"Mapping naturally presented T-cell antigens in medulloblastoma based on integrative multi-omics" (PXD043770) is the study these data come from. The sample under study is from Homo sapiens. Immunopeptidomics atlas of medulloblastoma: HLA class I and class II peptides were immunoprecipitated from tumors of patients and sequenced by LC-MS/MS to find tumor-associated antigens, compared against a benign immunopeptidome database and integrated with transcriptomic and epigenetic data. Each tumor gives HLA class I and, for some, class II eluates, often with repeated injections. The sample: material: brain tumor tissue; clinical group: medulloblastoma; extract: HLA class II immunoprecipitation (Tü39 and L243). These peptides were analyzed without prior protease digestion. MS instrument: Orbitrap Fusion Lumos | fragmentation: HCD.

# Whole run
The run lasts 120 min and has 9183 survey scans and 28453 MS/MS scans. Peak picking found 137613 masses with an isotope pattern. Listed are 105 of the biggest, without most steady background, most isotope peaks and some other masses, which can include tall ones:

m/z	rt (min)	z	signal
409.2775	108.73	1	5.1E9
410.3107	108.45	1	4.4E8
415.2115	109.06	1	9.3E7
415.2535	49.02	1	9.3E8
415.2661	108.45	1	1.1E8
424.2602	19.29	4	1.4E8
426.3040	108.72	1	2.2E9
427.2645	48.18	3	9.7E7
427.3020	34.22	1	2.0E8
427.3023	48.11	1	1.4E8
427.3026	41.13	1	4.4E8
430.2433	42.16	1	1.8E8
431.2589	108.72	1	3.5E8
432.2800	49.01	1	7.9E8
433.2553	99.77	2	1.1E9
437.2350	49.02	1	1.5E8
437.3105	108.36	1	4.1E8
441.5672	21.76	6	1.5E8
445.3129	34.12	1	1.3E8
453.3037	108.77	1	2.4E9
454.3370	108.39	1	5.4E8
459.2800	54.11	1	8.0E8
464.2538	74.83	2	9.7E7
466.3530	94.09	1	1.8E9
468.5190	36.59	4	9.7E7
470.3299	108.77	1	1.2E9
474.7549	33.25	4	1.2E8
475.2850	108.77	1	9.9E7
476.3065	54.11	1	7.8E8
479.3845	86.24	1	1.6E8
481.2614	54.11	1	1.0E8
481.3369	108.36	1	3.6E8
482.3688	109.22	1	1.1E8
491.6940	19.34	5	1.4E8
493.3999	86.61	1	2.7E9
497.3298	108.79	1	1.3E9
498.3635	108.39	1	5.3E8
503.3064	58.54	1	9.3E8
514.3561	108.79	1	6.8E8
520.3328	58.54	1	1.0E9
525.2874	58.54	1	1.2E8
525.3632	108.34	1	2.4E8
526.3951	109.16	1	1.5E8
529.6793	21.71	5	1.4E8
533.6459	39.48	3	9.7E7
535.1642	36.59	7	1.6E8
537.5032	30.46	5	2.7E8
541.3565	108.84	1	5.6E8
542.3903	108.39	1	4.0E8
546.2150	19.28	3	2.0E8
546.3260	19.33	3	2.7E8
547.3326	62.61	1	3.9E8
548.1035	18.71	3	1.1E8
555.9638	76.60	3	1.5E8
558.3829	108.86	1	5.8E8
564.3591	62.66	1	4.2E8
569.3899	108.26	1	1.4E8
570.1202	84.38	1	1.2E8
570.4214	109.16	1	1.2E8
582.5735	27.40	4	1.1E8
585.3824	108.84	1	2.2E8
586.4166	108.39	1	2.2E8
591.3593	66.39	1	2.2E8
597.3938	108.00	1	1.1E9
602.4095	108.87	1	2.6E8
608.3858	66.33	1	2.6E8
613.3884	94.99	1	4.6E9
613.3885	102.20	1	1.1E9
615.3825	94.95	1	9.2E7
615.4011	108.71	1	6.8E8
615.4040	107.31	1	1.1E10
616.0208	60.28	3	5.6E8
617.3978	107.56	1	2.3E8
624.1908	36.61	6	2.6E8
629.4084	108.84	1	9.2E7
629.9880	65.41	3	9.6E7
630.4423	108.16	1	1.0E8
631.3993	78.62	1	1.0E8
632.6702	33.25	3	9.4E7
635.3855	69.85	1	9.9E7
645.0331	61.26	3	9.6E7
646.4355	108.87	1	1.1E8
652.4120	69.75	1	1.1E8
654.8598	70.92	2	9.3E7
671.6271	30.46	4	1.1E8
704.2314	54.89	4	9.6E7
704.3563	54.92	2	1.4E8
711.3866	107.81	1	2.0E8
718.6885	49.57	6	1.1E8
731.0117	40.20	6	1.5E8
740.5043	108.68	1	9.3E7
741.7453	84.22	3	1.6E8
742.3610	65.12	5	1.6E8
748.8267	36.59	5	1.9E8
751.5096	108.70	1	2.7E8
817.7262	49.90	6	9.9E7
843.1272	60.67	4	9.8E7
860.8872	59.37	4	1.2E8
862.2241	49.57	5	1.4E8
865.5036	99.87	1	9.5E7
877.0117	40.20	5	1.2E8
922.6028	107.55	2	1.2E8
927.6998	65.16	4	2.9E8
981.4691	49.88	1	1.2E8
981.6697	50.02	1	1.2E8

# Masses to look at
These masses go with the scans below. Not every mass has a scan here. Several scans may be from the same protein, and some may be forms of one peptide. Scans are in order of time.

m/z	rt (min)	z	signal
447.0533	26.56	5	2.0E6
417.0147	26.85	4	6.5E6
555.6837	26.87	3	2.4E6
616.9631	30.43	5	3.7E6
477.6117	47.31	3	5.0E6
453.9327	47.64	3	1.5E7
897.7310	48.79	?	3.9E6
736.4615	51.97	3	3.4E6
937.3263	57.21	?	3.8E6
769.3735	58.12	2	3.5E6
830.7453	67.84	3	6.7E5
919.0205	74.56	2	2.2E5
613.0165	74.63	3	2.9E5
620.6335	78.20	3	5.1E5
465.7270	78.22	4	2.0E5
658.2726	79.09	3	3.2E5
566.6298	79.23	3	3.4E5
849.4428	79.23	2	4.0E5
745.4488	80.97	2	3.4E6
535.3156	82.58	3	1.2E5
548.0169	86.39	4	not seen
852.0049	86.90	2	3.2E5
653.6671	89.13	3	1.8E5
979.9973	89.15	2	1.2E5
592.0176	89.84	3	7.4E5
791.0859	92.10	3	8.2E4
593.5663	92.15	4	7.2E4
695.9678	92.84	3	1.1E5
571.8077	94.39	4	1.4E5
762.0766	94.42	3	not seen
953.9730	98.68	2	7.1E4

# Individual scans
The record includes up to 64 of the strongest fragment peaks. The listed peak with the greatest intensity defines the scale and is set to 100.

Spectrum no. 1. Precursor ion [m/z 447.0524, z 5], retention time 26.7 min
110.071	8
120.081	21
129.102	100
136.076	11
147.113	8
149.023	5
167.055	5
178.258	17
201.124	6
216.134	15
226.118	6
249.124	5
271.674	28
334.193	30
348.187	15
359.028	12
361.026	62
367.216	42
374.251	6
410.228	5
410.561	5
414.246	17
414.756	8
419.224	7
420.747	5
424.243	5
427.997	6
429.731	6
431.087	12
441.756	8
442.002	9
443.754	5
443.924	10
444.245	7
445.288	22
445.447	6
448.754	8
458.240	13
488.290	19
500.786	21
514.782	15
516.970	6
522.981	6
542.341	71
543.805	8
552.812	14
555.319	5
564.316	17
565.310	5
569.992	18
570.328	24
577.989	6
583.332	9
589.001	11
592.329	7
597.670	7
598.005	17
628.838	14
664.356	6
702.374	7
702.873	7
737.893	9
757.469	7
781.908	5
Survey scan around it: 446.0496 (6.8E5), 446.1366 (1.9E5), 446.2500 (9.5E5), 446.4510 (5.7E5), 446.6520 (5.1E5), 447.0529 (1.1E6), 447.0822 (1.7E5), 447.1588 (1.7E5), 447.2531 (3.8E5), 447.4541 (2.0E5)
Rank 1: DRGRSTGKGIVEFASKPAARK [confident]
Marked peaks: 120.081: immonium F | 129.102: y1-H2O | 147.113: y1 | 271.674: y5^2 | 374.251: y3 | 414.756: y8^2 | 429.731: b8^2 | 445.288: y4 | 458.240: b9^2 | 488.290: y9^2 | 514.782: b10^2 | 542.341: y5 | 543.805: y10-H2O^2 | 552.812: y10^2 | 564.316: b11^2 | 628.838: b12^2 | 702.374: b13^2 | 702.873: b13^2 13C | 737.893: b14^2 | 757.469: y7

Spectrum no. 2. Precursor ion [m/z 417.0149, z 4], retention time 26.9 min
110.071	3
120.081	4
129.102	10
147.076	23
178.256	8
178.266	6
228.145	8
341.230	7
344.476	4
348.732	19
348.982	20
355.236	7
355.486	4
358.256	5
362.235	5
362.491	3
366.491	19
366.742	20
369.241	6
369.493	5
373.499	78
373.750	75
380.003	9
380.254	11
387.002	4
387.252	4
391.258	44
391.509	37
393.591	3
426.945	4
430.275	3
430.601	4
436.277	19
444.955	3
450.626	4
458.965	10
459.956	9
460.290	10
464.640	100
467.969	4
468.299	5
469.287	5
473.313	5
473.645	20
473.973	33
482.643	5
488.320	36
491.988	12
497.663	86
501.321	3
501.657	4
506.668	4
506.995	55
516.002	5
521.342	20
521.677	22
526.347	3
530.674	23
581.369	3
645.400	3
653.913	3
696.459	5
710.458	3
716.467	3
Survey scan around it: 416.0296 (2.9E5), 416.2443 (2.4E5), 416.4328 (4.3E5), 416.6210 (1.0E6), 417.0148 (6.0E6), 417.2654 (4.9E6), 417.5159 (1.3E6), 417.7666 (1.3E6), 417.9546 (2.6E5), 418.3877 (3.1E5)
Rank 1: RALQVVRARKQIVAG [confident]
Marked peaks: 147.076: y2 | 228.145: b2 | 341.230: b3 | 393.591: b10^3 | 436.277: b11^3 | 469.287: b4 | 473.973: b12^3 | 506.995: b13^3 | 530.674: b14^3 | 581.369: b10-NH3^2 | 645.400: b11-NH3^2 | 653.913: b11^2 | 710.458: b12^2

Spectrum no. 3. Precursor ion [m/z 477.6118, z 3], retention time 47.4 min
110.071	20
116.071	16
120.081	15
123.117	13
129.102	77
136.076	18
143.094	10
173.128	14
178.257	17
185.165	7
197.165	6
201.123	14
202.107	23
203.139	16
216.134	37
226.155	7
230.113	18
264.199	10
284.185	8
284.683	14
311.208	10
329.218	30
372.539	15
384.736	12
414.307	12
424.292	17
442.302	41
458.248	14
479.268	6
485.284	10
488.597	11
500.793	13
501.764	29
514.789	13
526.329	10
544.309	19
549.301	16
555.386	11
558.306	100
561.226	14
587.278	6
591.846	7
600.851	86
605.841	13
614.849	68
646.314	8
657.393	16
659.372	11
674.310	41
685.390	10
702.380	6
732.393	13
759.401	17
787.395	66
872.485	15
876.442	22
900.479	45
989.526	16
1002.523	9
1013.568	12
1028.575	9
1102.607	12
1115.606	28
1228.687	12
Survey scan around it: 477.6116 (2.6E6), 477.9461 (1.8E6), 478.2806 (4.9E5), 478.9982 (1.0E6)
Rank 1: ISKIISSDRDLLA [confident]
Marked peaks: 173.128: a2 | 201.123: b2 | 203.139: y2 | 311.208: b3-H2O | 329.218: b3 | 414.307: a4 | 424.292: b4-H2O | 442.302: b4 | 500.793: b9^2 | 549.301: b10-H2O^2 | 555.386: b5 | 558.306: b10^2 | 605.841: b11-H2O^2 | 614.849: b11^2 | 659.372: y12^2 | 702.380: y6 | 876.442: y8 | 989.526: y9 | 1102.607: y10 | 1115.606: b10 | 1228.687: b11

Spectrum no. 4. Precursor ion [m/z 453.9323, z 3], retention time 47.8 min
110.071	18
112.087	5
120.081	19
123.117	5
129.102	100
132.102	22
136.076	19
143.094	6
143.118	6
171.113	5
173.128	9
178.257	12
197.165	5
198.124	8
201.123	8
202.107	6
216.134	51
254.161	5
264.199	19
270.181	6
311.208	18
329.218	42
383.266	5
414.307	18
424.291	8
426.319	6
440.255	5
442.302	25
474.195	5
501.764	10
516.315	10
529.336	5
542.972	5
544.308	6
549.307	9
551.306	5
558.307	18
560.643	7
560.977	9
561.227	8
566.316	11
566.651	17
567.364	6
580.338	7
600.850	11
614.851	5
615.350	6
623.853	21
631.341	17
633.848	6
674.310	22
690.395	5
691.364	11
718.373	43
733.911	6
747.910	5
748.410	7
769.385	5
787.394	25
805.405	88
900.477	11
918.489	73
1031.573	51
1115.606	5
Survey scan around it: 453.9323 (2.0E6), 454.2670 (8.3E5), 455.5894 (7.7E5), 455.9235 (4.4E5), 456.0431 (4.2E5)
Compared with scan 3, this peptide measures about 71.04 Da lighter. The peaks in common include scan 3's b2, b3, b4, b10, b10^2 and b11^2. Shifted by that mass: that scan's y2 to 132.102 (y1 here), y6 to 631.341 (y5 here), y8 to 805.405 (y7 here), y9 to 918.489 (y8 here), y10 to 1031.573 (y9 here).
Rank 1: ISKIISSDRDLL [confident]
Marked peaks: 112.087: immonium R-NH3 | 132.102: y1 | 173.128: a2 | 198.124: int SK-H2O | 201.123: b2 | 216.134: int SK | 311.208: b3-H2O | 329.218: b3 | 414.307: a4 | 424.291: b4-H2O | 442.302: b4 | 474.195: int SDRD | 516.315: y4 | 549.307: b10-H2O^2 | 558.307: b10^2 | 580.338: y10^2 | 614.851: b11^2 | 615.350: b11^2 13C | 623.853: y11^2 | 631.341: y5 | 718.373: y6 | 787.394: y7-H2O | 805.405: y7 | 900.477: y8-H2O | 918.489: y8 | 1031.573: y9 | 1115.606: b10

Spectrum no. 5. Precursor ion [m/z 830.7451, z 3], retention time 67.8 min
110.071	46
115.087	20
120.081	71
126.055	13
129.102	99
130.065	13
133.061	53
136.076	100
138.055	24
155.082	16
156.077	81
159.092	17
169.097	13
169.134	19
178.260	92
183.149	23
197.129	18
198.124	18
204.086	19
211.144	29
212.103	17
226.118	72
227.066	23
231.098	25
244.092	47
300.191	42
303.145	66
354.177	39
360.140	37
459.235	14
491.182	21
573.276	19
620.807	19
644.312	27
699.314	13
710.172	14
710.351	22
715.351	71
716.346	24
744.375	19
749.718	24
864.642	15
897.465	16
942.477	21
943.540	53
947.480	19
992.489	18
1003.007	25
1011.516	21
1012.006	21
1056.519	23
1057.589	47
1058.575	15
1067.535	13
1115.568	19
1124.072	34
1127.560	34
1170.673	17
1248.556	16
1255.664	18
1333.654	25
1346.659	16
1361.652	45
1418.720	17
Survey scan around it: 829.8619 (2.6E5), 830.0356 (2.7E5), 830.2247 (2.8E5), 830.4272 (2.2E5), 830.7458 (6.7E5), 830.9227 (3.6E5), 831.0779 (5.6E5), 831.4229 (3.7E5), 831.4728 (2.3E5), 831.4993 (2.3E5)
Rank 1: DQPQQTFNIYKANNIAANGVFH [confident]
Marked peaks: 110.071: immonium H | 120.081: immonium F | 136.076: immonium Y | 156.077: y1 | 198.124: int QP-CO | 226.118: int QP | 227.066: b2-NH3 | 244.092: b2 | 303.145: y2 | 354.177: int QPQ | 459.235: y4 | 573.276: y5 | 644.312: y6 | 715.351: y7 | 749.718: y20^3 | 942.477: y9 | 947.480: y17^2 | 1003.007: y18-NH3^2 | 1011.516: y18^2 | 1056.519: y10 | 1115.568: y20-NH3^2 | 1124.072: y20^2 | 1127.560: y11 | 1255.664: y12 | 1418.720: y13

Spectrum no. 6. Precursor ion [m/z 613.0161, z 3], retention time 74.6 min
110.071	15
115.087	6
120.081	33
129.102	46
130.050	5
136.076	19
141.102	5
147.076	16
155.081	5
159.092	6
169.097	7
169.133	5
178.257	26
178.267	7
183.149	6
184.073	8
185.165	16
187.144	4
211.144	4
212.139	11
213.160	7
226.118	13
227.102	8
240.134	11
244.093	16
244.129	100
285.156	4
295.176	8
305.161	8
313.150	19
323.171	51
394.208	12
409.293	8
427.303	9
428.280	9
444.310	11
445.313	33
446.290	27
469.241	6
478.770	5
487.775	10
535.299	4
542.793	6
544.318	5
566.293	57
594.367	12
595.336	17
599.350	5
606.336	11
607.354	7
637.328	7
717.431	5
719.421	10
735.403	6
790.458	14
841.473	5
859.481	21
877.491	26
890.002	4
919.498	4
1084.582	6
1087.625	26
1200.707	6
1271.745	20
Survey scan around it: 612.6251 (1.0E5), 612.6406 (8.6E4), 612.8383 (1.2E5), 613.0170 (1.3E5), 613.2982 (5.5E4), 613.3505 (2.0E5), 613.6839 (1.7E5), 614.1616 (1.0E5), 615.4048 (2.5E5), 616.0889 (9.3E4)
Rank 1: NGIIHALASPLLAPPQPQ [confident]
Marked peaks: 110.071: immonium H | 130.050: y1-NH3 | 141.102: int AP-CO | 147.076: y1 | 169.097: int AP | 183.149: int PL-CO | 211.144: int PL | 226.118: y2-H2O | 227.102: y2-NH3 | 244.129: y2 | 285.156: b3 | 323.171: int PPQ | 394.208: int APPQ | 469.241: y4 | 478.770: b10-H2O^2 | 487.775: b10^2 | 535.299: b5 | 544.318: b11^2 | 566.293: y5 | 606.336: b6 | 637.328: y6 | 719.421: b7 | 790.458: b8 | 859.481: b9-H2O | 877.491: b9 | 1087.625: b11 | 1200.707: b12 | 1271.745: b13

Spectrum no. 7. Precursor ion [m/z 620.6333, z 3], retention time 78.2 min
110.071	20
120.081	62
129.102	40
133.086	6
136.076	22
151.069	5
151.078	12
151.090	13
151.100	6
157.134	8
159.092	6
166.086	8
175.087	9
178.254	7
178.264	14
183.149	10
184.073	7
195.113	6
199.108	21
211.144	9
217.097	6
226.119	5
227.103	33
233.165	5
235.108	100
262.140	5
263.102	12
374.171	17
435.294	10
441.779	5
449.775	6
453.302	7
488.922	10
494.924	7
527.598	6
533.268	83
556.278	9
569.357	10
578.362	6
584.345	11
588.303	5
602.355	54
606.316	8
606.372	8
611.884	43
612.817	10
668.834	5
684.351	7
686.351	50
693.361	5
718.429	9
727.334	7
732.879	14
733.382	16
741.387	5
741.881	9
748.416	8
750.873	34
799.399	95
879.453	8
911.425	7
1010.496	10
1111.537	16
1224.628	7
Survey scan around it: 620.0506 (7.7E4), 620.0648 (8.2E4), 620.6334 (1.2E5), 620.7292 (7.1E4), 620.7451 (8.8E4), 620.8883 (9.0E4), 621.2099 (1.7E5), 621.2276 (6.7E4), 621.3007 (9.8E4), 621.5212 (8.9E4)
Rank 1: DFPEFLTMMARKMKD [confident]
Marked peaks: 120.081: immonium F | 199.108: int PE-CO | 227.103: int PE | 235.108: a2 | 262.140: y2 | 263.102: b2 | 374.171: int FPE | 533.268: y13^3 | 556.278: y9^2 | 588.303: int PEFLT | 612.817: y10^2 | 686.351: y11^2 | 748.416: y6 | 750.873: y12^2 | 799.399: y13^2 | 879.453: y7 | 1010.496: y8 | 1111.537: y9 | 1224.628: y10

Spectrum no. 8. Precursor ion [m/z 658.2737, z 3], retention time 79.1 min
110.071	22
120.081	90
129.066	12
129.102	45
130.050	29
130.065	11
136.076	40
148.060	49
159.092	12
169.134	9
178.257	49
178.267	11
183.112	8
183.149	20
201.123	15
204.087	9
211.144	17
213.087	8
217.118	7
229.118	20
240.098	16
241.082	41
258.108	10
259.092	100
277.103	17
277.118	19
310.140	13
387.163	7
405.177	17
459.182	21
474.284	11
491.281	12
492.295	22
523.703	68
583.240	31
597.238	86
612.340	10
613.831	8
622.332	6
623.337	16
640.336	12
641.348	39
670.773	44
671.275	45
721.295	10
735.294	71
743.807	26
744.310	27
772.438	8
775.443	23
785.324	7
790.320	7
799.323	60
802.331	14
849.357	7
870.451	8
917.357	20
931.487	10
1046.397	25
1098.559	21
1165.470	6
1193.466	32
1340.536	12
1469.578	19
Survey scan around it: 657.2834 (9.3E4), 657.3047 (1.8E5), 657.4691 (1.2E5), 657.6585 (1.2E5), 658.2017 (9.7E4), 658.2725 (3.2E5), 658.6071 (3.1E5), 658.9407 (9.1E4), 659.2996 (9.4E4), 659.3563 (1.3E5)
Rank 1: DRDHFMDEFFEQVEE [confident]
Marked peaks: 110.071: immonium H | 120.081: immonium F | 130.050: y1-H2O | 148.060: y1 | 201.123: int VE-CO | 229.118: int VE | 240.098: int EQ-H2O | 258.108: int EQ | 259.092: y2-H2O | 277.103: y2 | 277.118: int EF | 387.163: b3 | 405.177: int FEQ | 459.182: b7^2 | 523.703: b8^2 | 597.238: b9^2 | 670.773: b10^2 | 671.275: b10^2 13C | 735.294: b11^2 | 790.320: b12-H2O^2 | 799.323: b12^2 | 802.331: b6 | 917.357: b7 | 1046.397: b8 | 1165.470: a9 | 1193.466: b9 | 1340.536: b10 | 1469.578: b11

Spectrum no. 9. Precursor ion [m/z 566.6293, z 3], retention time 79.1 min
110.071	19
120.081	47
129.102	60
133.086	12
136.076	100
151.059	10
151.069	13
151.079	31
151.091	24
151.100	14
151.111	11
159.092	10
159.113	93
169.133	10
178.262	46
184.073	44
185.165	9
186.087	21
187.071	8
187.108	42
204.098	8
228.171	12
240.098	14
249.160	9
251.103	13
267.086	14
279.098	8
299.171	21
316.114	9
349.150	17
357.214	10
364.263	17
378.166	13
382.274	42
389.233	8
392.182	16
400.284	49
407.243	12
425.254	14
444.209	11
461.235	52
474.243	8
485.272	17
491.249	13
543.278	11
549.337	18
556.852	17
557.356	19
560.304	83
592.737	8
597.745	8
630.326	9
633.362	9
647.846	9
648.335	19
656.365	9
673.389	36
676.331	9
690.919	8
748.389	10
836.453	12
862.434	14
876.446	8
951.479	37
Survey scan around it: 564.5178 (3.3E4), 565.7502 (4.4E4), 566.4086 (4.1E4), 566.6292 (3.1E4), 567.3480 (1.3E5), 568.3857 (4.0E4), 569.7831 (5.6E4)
Rank 1: SVIGQYVDYLVKEQG [confident]
Marked peaks: 136.076: immonium Y | 159.113: a2 | 186.087: y2-H2O | 187.071: y2-NH3 | 187.108: b2 | 204.098: y2 | 228.171: int VK | 251.103: int DY-CO | 279.098: int DY | 299.171: int IGQ | 316.114: y3-NH3 | 349.150: int GQY | 357.214: b4 | 378.166: int YVD | 392.182: int DYL | 444.209: y4-NH3 | 461.235: y4 | 485.272: b5 | 491.249: int VDYL | 543.278: y5-NH3 | 560.304: y5 | 630.326: b6-H2O | 648.335: b6 | 656.365: y6-NH3 | 673.389: y6 | 836.453: y7 | 862.434: b8 | 951.479: y8

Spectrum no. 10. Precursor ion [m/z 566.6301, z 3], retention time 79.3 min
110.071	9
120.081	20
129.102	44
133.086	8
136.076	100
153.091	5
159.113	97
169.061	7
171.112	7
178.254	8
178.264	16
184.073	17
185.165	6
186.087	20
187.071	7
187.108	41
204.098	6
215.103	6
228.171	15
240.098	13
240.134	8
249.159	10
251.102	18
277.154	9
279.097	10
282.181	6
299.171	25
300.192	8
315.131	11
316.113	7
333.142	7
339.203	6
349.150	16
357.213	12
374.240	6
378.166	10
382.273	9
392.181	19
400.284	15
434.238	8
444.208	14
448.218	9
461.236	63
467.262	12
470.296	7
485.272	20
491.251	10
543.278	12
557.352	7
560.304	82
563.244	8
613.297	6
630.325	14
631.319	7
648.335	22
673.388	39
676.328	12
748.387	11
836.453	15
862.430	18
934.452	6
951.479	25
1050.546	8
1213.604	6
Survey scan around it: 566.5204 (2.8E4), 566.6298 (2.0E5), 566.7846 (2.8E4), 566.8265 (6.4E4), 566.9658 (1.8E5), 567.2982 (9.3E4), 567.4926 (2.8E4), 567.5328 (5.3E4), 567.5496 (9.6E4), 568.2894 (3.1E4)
Same precursor as scan 9 and at about the same time. The peaks in common include that scan's b6, b8, y2, y4, y5, y6, y7 and y8.
Rank 1: SVIGQYVDYLVKEQG [confident]
Marked peaks: 136.076: immonium Y | 159.113: a2 | 171.112: int IG | 186.087: y2-H2O | 187.071: y2-NH3 | 187.108: b2 | 204.098: y2 | 215.103: int VD | 228.171: int VK | 249.159: int YL-CO | 251.102: int DY-CO | 277.154: int YL | 279.097: int DY | 282.181: b3-H2O | 299.171: int IGQ | 300.192: b3 | 315.131: y3-H2O | 316.113: y3-NH3 | 333.142: y3 | 339.203: b4-H2O | 349.150: int GQY | 357.213: b4 | 378.166: int YVD | 392.181: int DYL | 444.208: y4-NH3 | 448.218: int GQYV | 461.236: y4 | 467.262: b5-H2O | 470.296: int LVKE | 485.272: b5 | 491.251: int VDYL | 543.278: y5-NH3 | 560.304: y5 | 630.325: b6-H2O | 648.335: b6 | 673.388: y6 | 836.453: y7 | 862.430: b8 | 934.452: y8-NH3 | 951.479: y8 | 1050.546: y9 | 1213.604: y10

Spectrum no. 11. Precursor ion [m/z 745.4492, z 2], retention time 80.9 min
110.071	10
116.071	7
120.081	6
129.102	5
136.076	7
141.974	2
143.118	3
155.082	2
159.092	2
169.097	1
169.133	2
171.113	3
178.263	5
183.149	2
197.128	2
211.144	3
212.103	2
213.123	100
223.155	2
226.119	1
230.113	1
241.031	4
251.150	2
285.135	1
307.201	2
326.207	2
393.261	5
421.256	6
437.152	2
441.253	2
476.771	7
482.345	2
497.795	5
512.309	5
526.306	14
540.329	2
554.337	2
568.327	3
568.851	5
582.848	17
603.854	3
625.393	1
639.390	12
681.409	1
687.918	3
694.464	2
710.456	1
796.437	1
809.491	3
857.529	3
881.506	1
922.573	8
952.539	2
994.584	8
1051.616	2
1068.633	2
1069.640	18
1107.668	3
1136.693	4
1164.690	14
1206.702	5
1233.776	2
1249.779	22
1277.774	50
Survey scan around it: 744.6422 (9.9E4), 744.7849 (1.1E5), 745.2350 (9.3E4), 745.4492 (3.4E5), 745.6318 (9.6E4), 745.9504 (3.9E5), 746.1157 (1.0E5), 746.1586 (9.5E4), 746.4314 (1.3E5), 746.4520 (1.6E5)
Rank 1: GILHFIDRVLLPP [confident]
Marked peaks: 110.071: immonium H | 116.071: y1 | 120.081: immonium F | 143.118: a2 | 171.113: b2 | 183.149: int LP-CO | 211.144: int LP | 213.123: y2 | 223.155: int LH-CO | 251.150: int LH | 285.135: int HF | 326.207: y3 | 393.261: a4 | 421.256: b4 | 476.771: b8^2 | 482.345: int RVLL | 526.306: b9^2 | 540.329: a5 | 568.327: b5 | 582.848: b10^2 | 603.854: y10^2 | 639.390: b11^2 | 681.409: b6 | 687.918: b12^2 | 694.464: y6 | 796.437: b7 | 809.491: y7 | 922.573: y8 | 952.539: b8 | 1069.640: y9 | 1136.693: a10 | 1164.690: b10 | 1206.702: y10 | 1249.779: a11 | 1277.774: b11

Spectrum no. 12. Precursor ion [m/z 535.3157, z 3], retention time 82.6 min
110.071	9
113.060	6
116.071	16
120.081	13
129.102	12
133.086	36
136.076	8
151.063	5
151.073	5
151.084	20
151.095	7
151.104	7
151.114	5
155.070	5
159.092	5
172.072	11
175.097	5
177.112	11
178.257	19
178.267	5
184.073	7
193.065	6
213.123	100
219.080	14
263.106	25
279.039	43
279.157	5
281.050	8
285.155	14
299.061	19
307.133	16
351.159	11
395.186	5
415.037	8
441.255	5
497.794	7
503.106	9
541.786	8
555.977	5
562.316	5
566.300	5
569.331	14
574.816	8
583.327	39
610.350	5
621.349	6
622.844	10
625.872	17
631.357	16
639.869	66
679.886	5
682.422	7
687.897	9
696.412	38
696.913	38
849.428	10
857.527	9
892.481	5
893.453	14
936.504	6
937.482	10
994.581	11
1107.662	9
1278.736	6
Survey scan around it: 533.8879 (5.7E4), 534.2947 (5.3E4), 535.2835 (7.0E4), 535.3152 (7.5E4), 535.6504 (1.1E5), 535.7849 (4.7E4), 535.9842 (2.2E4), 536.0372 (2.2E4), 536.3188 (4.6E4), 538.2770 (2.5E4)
Relative to scan 11, the neutral mass is about 114.04 Da heavier. The peaks in common include scan 11's y1 and y2. Shifted by that mass, divided by the ion's charge: that scan's b2 to 285.155 (b3 here), b9^2 to 583.327 (b10^2 here), b10 to 1278.736 (b11 here), b10^2 to 639.869 (b11^2 here), b11^2 to 696.412 (b12^2 here).
Rank 1: NGILHFIDRVLLPP [probable]
Marked peaks: 110.071: immonium H | 116.071: y1 | 120.081: immonium F | 172.072: b2 | 213.123: y2 | 285.155: b3 | 574.816: b10-NH3^2 | 583.327: b10^2 | 631.357: b11-NH3^2 | 639.869: b11^2 | 687.897: b12-NH3^2 | 696.412: b12^2 | 696.913: b12^2 13C | 893.453: b8-NH3 | 1278.736: b11

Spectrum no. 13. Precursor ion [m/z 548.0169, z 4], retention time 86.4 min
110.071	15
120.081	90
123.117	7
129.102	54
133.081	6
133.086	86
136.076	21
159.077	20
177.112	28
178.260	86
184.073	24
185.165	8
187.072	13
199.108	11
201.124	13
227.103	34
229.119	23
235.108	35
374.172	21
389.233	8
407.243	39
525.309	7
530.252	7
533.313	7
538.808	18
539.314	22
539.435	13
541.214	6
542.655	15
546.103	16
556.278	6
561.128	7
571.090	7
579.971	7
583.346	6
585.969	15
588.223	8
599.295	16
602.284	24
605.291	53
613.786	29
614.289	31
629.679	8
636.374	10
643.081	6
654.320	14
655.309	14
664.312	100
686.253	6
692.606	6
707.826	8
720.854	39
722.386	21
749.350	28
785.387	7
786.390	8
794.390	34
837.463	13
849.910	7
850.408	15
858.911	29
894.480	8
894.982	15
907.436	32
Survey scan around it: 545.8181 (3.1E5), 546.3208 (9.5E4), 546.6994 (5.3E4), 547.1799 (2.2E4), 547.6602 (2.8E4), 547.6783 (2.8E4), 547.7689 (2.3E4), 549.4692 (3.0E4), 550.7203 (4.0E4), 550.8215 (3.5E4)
Rank 1: IDFPEFLTMMARKMKDTD [probable]
Marked peaks: 120.081: immonium F | 201.124: a2 | 229.119: b2 | 374.172: int FPE | 602.284: b5 | 605.291: y15^3 | 613.786: y10^2 | 614.289: y10^2 13C | 654.320: y16^3 | 655.309: y11-H2O^2 | 664.312: y11^2 | 720.854: y12^2 | 749.350: b6 | 785.387: y13-H2O^2 | 794.390: y13^2 | 849.910: y14-H2O^2 | 858.911: y14^2 | 907.436: y15^2

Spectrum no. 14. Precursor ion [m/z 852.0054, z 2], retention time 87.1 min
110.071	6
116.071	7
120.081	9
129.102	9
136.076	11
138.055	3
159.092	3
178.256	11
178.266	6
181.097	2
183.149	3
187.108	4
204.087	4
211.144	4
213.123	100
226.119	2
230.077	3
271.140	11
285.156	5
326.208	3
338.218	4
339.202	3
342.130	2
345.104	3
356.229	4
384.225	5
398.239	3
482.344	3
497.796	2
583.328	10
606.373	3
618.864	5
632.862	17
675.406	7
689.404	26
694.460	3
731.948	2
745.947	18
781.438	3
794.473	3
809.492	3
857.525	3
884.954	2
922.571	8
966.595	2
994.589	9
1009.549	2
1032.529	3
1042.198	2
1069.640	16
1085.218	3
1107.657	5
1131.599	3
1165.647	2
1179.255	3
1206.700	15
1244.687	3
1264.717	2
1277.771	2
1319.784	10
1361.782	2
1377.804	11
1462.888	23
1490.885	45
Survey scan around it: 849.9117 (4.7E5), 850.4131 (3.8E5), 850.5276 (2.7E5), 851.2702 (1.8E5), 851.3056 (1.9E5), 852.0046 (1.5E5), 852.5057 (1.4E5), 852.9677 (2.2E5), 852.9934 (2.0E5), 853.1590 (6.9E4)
Compared with scan 12, this peptide measures about 99.07 Da heavier. Shared peaks include that scan's y1 and y2. Shifted by that mass, divided by the ion's charge: scan 12's b2 to 271.140 (b3 here), b3 to 384.225 (b4 here), b10^2 to 632.862 (b11^2 here), b11 to 1377.804 (b12 here), b11^2 to 689.404 (b12^2 here).
Rank 1: VNGILHFIDRVLLPP [confident]
Marked peaks: 110.071: immonium H | 116.071: y1 | 120.081: immonium F | 183.149: int LP-CO | 211.144: int LP | 213.123: y2 | 271.140: b3 | 285.156: int NGI | 326.208: y3 | 356.229: a4 | 384.225: b4 | 398.239: int NGIL | 482.344: int RVLL | 583.328: b10^2 | 632.862: b11^2 | 689.404: b12^2 | 694.460: y6 | 745.947: b13^2 | 781.438: b7 | 794.473: b14^2 | 809.492: y7 | 922.571: y8 | 1009.549: b9 | 1069.640: y9 | 1165.647: b10 | 1206.700: y10 | 1264.717: b11 | 1319.784: y11 | 1377.804: b12 | 1462.888: a13 | 1490.885: b13

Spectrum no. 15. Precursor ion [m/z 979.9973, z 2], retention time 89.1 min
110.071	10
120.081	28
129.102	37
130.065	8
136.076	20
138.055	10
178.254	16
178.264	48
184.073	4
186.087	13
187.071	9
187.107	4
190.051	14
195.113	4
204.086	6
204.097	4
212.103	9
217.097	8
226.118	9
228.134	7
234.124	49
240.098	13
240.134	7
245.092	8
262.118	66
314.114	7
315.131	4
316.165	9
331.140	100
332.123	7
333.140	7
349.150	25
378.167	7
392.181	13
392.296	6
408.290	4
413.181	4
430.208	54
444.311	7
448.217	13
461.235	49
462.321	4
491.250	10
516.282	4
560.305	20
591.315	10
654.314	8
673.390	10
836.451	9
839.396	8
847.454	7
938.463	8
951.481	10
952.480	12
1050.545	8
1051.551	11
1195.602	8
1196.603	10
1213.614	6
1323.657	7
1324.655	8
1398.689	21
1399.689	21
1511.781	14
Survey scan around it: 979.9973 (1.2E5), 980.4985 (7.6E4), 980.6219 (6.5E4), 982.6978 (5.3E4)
Against scan 10, this peptide measures about 261.11 Da heavier. Recurring here: that scan's y3, y4, y5, y6, y7, y8, y9 and y10. Shifted by that mass: scan 10's b2 to 448.217 (b4 here).
Rank 1: NFSVIGQYVDYLVKEQG [confident]
Marked peaks: 120.081: immonium F | 136.076: immonium Y | 186.087: y2-H2O | 187.071: y2-NH3 | 187.107: int SV | 204.097: y2 | 234.124: a2 | 245.092: b2-NH3 | 262.118: b2 | 315.131: y3-H2O | 331.140: b3-H2O | 332.123: b3-NH3 | 333.140: y3 | 349.150: b3 | 378.167: int YVD | 392.181: int DYL | 430.208: b4-H2O | 448.217: b4 | 461.235: y4 | 491.250: int VDYL | 560.305: y5 | 673.390: y6 | 836.451: y7 | 951.481: y8 | 1050.545: y9 | 1195.602: y10-H2O | 1196.603: y10-H2O 13C | 1213.614: y10 | 1323.657: y11-H2O | 1324.655: y11-H2O 13C | 1398.689: y12 | 1399.689: b12 | 1511.781: y13

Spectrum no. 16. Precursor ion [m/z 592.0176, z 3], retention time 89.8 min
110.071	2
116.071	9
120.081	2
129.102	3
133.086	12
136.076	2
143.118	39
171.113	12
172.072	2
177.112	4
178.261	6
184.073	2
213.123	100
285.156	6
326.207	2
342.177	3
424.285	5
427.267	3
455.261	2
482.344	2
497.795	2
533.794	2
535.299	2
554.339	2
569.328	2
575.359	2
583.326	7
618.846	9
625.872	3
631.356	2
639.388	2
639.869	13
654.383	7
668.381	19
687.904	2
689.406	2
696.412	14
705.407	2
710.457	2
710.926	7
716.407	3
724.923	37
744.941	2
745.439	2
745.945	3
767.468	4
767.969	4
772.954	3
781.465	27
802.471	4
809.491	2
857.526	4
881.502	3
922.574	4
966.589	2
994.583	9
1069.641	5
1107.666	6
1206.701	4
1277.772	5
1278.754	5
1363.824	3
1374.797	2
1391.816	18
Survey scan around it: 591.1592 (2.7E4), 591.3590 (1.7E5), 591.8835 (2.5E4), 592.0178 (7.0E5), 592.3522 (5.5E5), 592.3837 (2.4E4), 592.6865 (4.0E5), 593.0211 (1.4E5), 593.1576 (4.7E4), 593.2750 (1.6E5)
Against scan 14, the neutral mass is about 71.03 Da heavier. The peaks in common include that scan's y1, y2, y3, y7, y8, y9 and y10. Shifted by that mass, divided by the ion's charge: that scan's b3 to 342.177 (b4 here), b4 to 455.261 (b5 here), b10^2 to 618.846 (b11^2 here), b11^2 to 668.381 (b12^2 here), b12^2 to 724.923 (b13^2 here).
Rank 1: AVNGILHFIDRVLLPP [confident]
Marked peaks: 110.071: immonium H | 116.071: y1 | 120.081: immonium F | 143.118: a2 | 171.113: b2 | 172.072: int NG | 213.123: y2 | 285.156: b3 | 326.207: y3 | 342.177: b4 | 427.267: a5 | 455.261: b5 | 482.344: int RVLL | 618.846: b11^2 | 668.381: b12^2 | 705.407: b7 | 716.407: b13-NH3^2 | 724.923: b13^2 | 772.954: b14-NH3^2 | 781.465: b14^2 | 802.471: y14^2 | 809.491: y7 | 922.574: y8 | 1069.641: y9 | 1206.701: y10

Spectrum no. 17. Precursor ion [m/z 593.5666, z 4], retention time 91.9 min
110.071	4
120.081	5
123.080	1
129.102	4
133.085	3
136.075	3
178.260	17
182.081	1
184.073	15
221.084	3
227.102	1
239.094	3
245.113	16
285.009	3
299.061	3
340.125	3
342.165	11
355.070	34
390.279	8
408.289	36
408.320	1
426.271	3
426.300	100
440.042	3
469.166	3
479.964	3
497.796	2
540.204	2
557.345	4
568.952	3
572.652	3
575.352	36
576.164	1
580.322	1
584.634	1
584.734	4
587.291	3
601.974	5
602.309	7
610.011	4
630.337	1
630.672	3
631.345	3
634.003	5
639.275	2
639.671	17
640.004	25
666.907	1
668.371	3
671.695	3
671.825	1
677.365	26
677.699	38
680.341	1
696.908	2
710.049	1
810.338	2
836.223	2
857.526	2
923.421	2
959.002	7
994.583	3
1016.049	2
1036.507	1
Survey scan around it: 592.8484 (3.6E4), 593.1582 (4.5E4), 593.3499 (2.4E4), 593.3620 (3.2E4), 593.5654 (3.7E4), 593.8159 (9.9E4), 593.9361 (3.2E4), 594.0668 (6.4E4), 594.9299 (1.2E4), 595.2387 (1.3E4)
Rank 1: SDHEAVNGILHFIDRVLLPPE [confident]
Marked peaks: 110.071: immonium H | 120.081: immonium F | 227.102: y2-H2O | 245.113: y2 | 340.125: b3 | 342.165: y3 | 469.166: b4 | 540.204: b5 | 568.952: b15^3 | 587.291: b11^2 | 601.974: b16^3 | 602.309: b16^3 13C | 639.275: b6 | 639.671: b17^3 | 640.004: b17^3 13C | 668.371: y11^2 | 677.365: b18^3 | 677.699: b18^3 13C | 810.338: b8 | 923.421: b9 | 959.002: b17^2 | 1036.507: b10

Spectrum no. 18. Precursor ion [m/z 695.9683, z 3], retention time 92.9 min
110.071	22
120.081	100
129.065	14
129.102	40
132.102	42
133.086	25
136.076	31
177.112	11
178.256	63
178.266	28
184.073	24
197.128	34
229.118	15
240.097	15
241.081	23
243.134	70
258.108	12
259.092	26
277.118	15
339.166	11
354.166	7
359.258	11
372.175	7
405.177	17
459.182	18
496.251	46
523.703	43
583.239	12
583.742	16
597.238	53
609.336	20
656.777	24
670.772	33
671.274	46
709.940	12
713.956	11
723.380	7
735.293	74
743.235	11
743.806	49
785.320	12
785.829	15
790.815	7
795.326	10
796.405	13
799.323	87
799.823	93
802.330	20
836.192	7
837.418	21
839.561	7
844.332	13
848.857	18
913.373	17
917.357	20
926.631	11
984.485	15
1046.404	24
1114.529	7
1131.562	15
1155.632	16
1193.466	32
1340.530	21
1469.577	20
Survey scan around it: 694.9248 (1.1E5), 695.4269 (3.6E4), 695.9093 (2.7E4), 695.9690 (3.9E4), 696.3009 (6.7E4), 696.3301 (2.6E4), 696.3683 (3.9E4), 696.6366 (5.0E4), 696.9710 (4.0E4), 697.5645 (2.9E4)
Compared with scan 8, this peptide measures about 113.08 Da heavier. Recurring here: that scan's b8^2, b9, b9^2, b10, b10^2, b11, b11^2 and b12^2.
Rank 1: DRDHFMDEFFEQVEEI [confident]
Marked peaks: 110.071: immonium H | 120.081: immonium F | 132.102: y1 | 229.118: int VE | 240.097: int EQ-H2O | 241.081: int EE-H2O | 243.134: y2-H2O | 258.108: int EQ | 259.092: int EE | 277.118: int EF | 372.175: y3-H2O | 405.177: int FEQ | 459.182: b7^2 | 523.703: b8^2 | 597.238: b9^2 | 670.772: b10^2 | 671.274: b10^2 13C | 735.293: b11^2 | 790.815: b12-NH3^2 | 799.323: b12^2 | 799.823: b12^2 13C | 802.330: b6 | 848.857: b13^2 | 913.373: b14^2 | 917.357: b7 | 1046.404: b8 | 1193.466: b9 | 1340.530: b10 | 1469.577: b11

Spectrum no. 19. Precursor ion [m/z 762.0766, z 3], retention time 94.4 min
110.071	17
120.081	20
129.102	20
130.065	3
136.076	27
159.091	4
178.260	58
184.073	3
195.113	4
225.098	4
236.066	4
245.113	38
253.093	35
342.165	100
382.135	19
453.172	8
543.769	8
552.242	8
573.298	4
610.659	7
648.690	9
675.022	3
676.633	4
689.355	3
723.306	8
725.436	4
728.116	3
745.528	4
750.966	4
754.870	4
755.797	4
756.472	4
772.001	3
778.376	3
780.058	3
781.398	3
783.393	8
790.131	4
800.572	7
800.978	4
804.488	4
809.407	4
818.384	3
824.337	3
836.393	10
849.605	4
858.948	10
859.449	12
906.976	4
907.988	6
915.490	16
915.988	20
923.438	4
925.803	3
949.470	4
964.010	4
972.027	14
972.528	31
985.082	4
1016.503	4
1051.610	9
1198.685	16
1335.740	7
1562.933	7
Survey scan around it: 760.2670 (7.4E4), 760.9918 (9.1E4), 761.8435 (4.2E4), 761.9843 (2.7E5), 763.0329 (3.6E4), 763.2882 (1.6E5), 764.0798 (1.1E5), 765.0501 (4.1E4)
Relative to scan 17, this peptide measures about 87.03 Da lighter. The peaks in common include scan 17's y2 and y3. Shifted by that mass: that scan's b3 to 253.093 (b2 here), b4 to 382.135 (b3 here), b5 to 453.172 (b4 here), b6 to 552.242 (b5 here), b8 to 723.306 (b7 here).
Rank 1: DHEAVNGILHFIDRVLLPPE [confident]
Marked peaks: 110.071: immonium H | 120.081: immonium F | 195.113: int PP | 225.098: a2 | 245.113: y2 | 253.093: b2 | 342.165: y3 | 382.135: b3 | 453.172: b4 | 543.769: b10^2 | 552.242: b5 | 723.306: b7 | 809.407: b14^2 | 818.384: b8-H2O | 836.393: b8 | 858.948: b15^2 | 859.449: b15^2 13C | 906.976: b16-NH3^2 | 915.490: b16^2 | 915.988: b16^2 13C | 949.470: b9 | 972.027: b17^2 | 972.528: b17^2 13C | 1051.610: y9 | 1198.685: y10 | 1335.740: y11

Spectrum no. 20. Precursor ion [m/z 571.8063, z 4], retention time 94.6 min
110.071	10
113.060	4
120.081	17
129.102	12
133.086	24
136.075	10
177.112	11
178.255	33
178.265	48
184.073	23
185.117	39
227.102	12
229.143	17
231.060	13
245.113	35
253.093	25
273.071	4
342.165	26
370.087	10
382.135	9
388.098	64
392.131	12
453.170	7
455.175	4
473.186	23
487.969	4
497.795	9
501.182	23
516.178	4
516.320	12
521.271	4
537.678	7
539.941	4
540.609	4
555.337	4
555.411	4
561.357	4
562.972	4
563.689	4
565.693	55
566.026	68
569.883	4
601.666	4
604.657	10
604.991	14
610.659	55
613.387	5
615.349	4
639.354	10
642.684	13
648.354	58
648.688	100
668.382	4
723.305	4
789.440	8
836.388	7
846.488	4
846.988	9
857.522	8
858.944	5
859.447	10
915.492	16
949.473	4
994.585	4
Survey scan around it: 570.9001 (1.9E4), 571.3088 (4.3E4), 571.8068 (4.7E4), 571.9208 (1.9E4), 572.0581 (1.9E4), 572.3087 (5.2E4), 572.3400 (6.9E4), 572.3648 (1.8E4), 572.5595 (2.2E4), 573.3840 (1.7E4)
The same neutral mass as scan 19, at another charge and at about the same time. The peaks in common include that scan's b4, b7, b8, b9, b15^2, b16^2, y2 and y3.
Rank 1: DHEAVNGILHFIDRVLLPPE [confident]
Marked peaks: 110.071: immonium H | 120.081: immonium F | 227.102: y2-H2O | 245.113: y2 | 253.093: b2 | 342.165: y3 | 382.135: b3 | 453.170: b4 | 539.941: b14^3 | 610.659: b16^3 | 648.354: b17^3 | 648.688: b17^3 13C | 723.305: b7 | 836.388: b8 | 858.944: b15^2 | 859.447: b15^2 13C | 915.492: b16^2 | 949.473: b9

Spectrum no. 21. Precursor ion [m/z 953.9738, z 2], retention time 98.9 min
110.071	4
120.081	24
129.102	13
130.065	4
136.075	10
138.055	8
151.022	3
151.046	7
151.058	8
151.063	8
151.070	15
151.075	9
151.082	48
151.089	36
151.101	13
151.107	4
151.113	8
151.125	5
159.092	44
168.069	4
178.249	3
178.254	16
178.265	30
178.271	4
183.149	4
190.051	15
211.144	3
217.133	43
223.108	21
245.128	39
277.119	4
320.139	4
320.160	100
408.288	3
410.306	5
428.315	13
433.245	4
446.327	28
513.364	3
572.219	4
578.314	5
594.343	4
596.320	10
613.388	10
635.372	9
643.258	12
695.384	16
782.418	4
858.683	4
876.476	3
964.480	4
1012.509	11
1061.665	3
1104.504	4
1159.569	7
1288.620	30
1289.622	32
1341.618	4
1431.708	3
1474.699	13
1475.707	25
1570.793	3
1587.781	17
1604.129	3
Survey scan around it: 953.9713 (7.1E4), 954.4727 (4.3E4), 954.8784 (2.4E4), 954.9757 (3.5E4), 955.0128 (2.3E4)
Rank 1: TPFHLVSTEFEWLPFG [confident]
Marked peaks: 110.071: immonium H | 120.081: immonium F | 159.092: immonium W | 223.108: y2 | 320.160: y3 | 433.245: y4 | 578.314: b5-H2O | 594.343: int PFHLV | 596.320: b5 | 695.384: b6 | 782.418: b7 | 1012.509: b9 | 1159.569: b10 | 1288.620: b11 | 1289.622: b11 13C | 1474.699: b12 | 1587.781: b13

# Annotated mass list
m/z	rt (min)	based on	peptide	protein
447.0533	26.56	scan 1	DRGRSTGKGIVEFASKPAARK	SFPQ
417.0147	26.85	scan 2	RALQVVRARKQIVAG	CST3
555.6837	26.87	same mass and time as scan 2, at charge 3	RALQVVRARKQIVAG	CST3
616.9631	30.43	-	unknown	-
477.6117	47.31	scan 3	ISKIISSDRDLLA	XRCC6
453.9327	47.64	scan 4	ISKIISSDRDLL	XRCC6
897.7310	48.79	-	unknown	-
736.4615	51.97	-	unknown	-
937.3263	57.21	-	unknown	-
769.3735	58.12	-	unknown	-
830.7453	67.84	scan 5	DQPQQTFNIYKANNIAANGVFH	STAB1
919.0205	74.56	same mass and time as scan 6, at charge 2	NGIIHALASPLLAPPQPQ	STAB1
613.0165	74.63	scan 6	NGIIHALASPLLAPPQPQ	STAB1
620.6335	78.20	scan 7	DFPEFLTMMARKMKD	CALM1
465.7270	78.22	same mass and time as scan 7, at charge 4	DFPEFLTMMARKMKD	CALM1
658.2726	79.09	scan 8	DRDHFMDEFFEQVEE	STX1B
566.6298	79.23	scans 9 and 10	SVIGQYVDYLVKEQG	NPL
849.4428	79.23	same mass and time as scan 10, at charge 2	SVIGQYVDYLVKEQG	NPL
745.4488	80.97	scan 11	GILHFIDRVLLPP	STAB1
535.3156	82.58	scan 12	NGILHFIDRVLLPP	STAB1
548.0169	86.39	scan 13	IDFPEFLTMMARKMKDTD	CALM1
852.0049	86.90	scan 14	VNGILHFIDRVLLPP	STAB1
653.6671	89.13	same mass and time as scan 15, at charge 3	NFSVIGQYVDYLVKEQG	NPL
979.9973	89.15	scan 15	NFSVIGQYVDYLVKEQG	NPL
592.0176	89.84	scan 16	AVNGILHFIDRVLLPP	STAB1
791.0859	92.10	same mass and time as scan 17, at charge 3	SDHEAVNGILHFIDRVLLPPE	STAB1
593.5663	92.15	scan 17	SDHEAVNGILHFIDRVLLPPE	STAB1
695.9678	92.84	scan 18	DRDHFMDEFFEQVEEI	STX1B
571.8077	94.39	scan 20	DHEAVNGILHFIDRVLLPPE	STAB1
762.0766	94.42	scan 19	DHEAVNGILHFIDRVLLPPE	STAB1
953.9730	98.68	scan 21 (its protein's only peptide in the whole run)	TPFHLVSTEFEWLPFG	CD248 (rests on one peptide)

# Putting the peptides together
- Scans 3 and 4: 2 peptides of X-ray repair cross-complementing protein 6 (XRCC6, P12956). These scans cover residues 72-84 of its 609 residues.
- Scans 5, 6, 11, 12, 14, 16, 17, 19 and 20: 8 peptides of Stabilin-1 (STAB1, Q9NY15). These scans cover residues 467-488, 1692-1712 and 2449-2466 of its 2570 residues.
- Scans 7 and 13: 2 peptides of Calmodulin-1 (CALM1, P0DP23). These scans cover residues 64-81 of its 149 residues.
- Scans 8 and 18: 2 peptides of Syntaxin-1B (STX1B, P61266). These scans cover residues 24-39 of its 288 residues.
- Scans 9, 10 and 15: 2 peptides of N-acetylneuraminate lyase (NPL, Q9BXD5). These scans cover residues 26-42 of its 320 residues.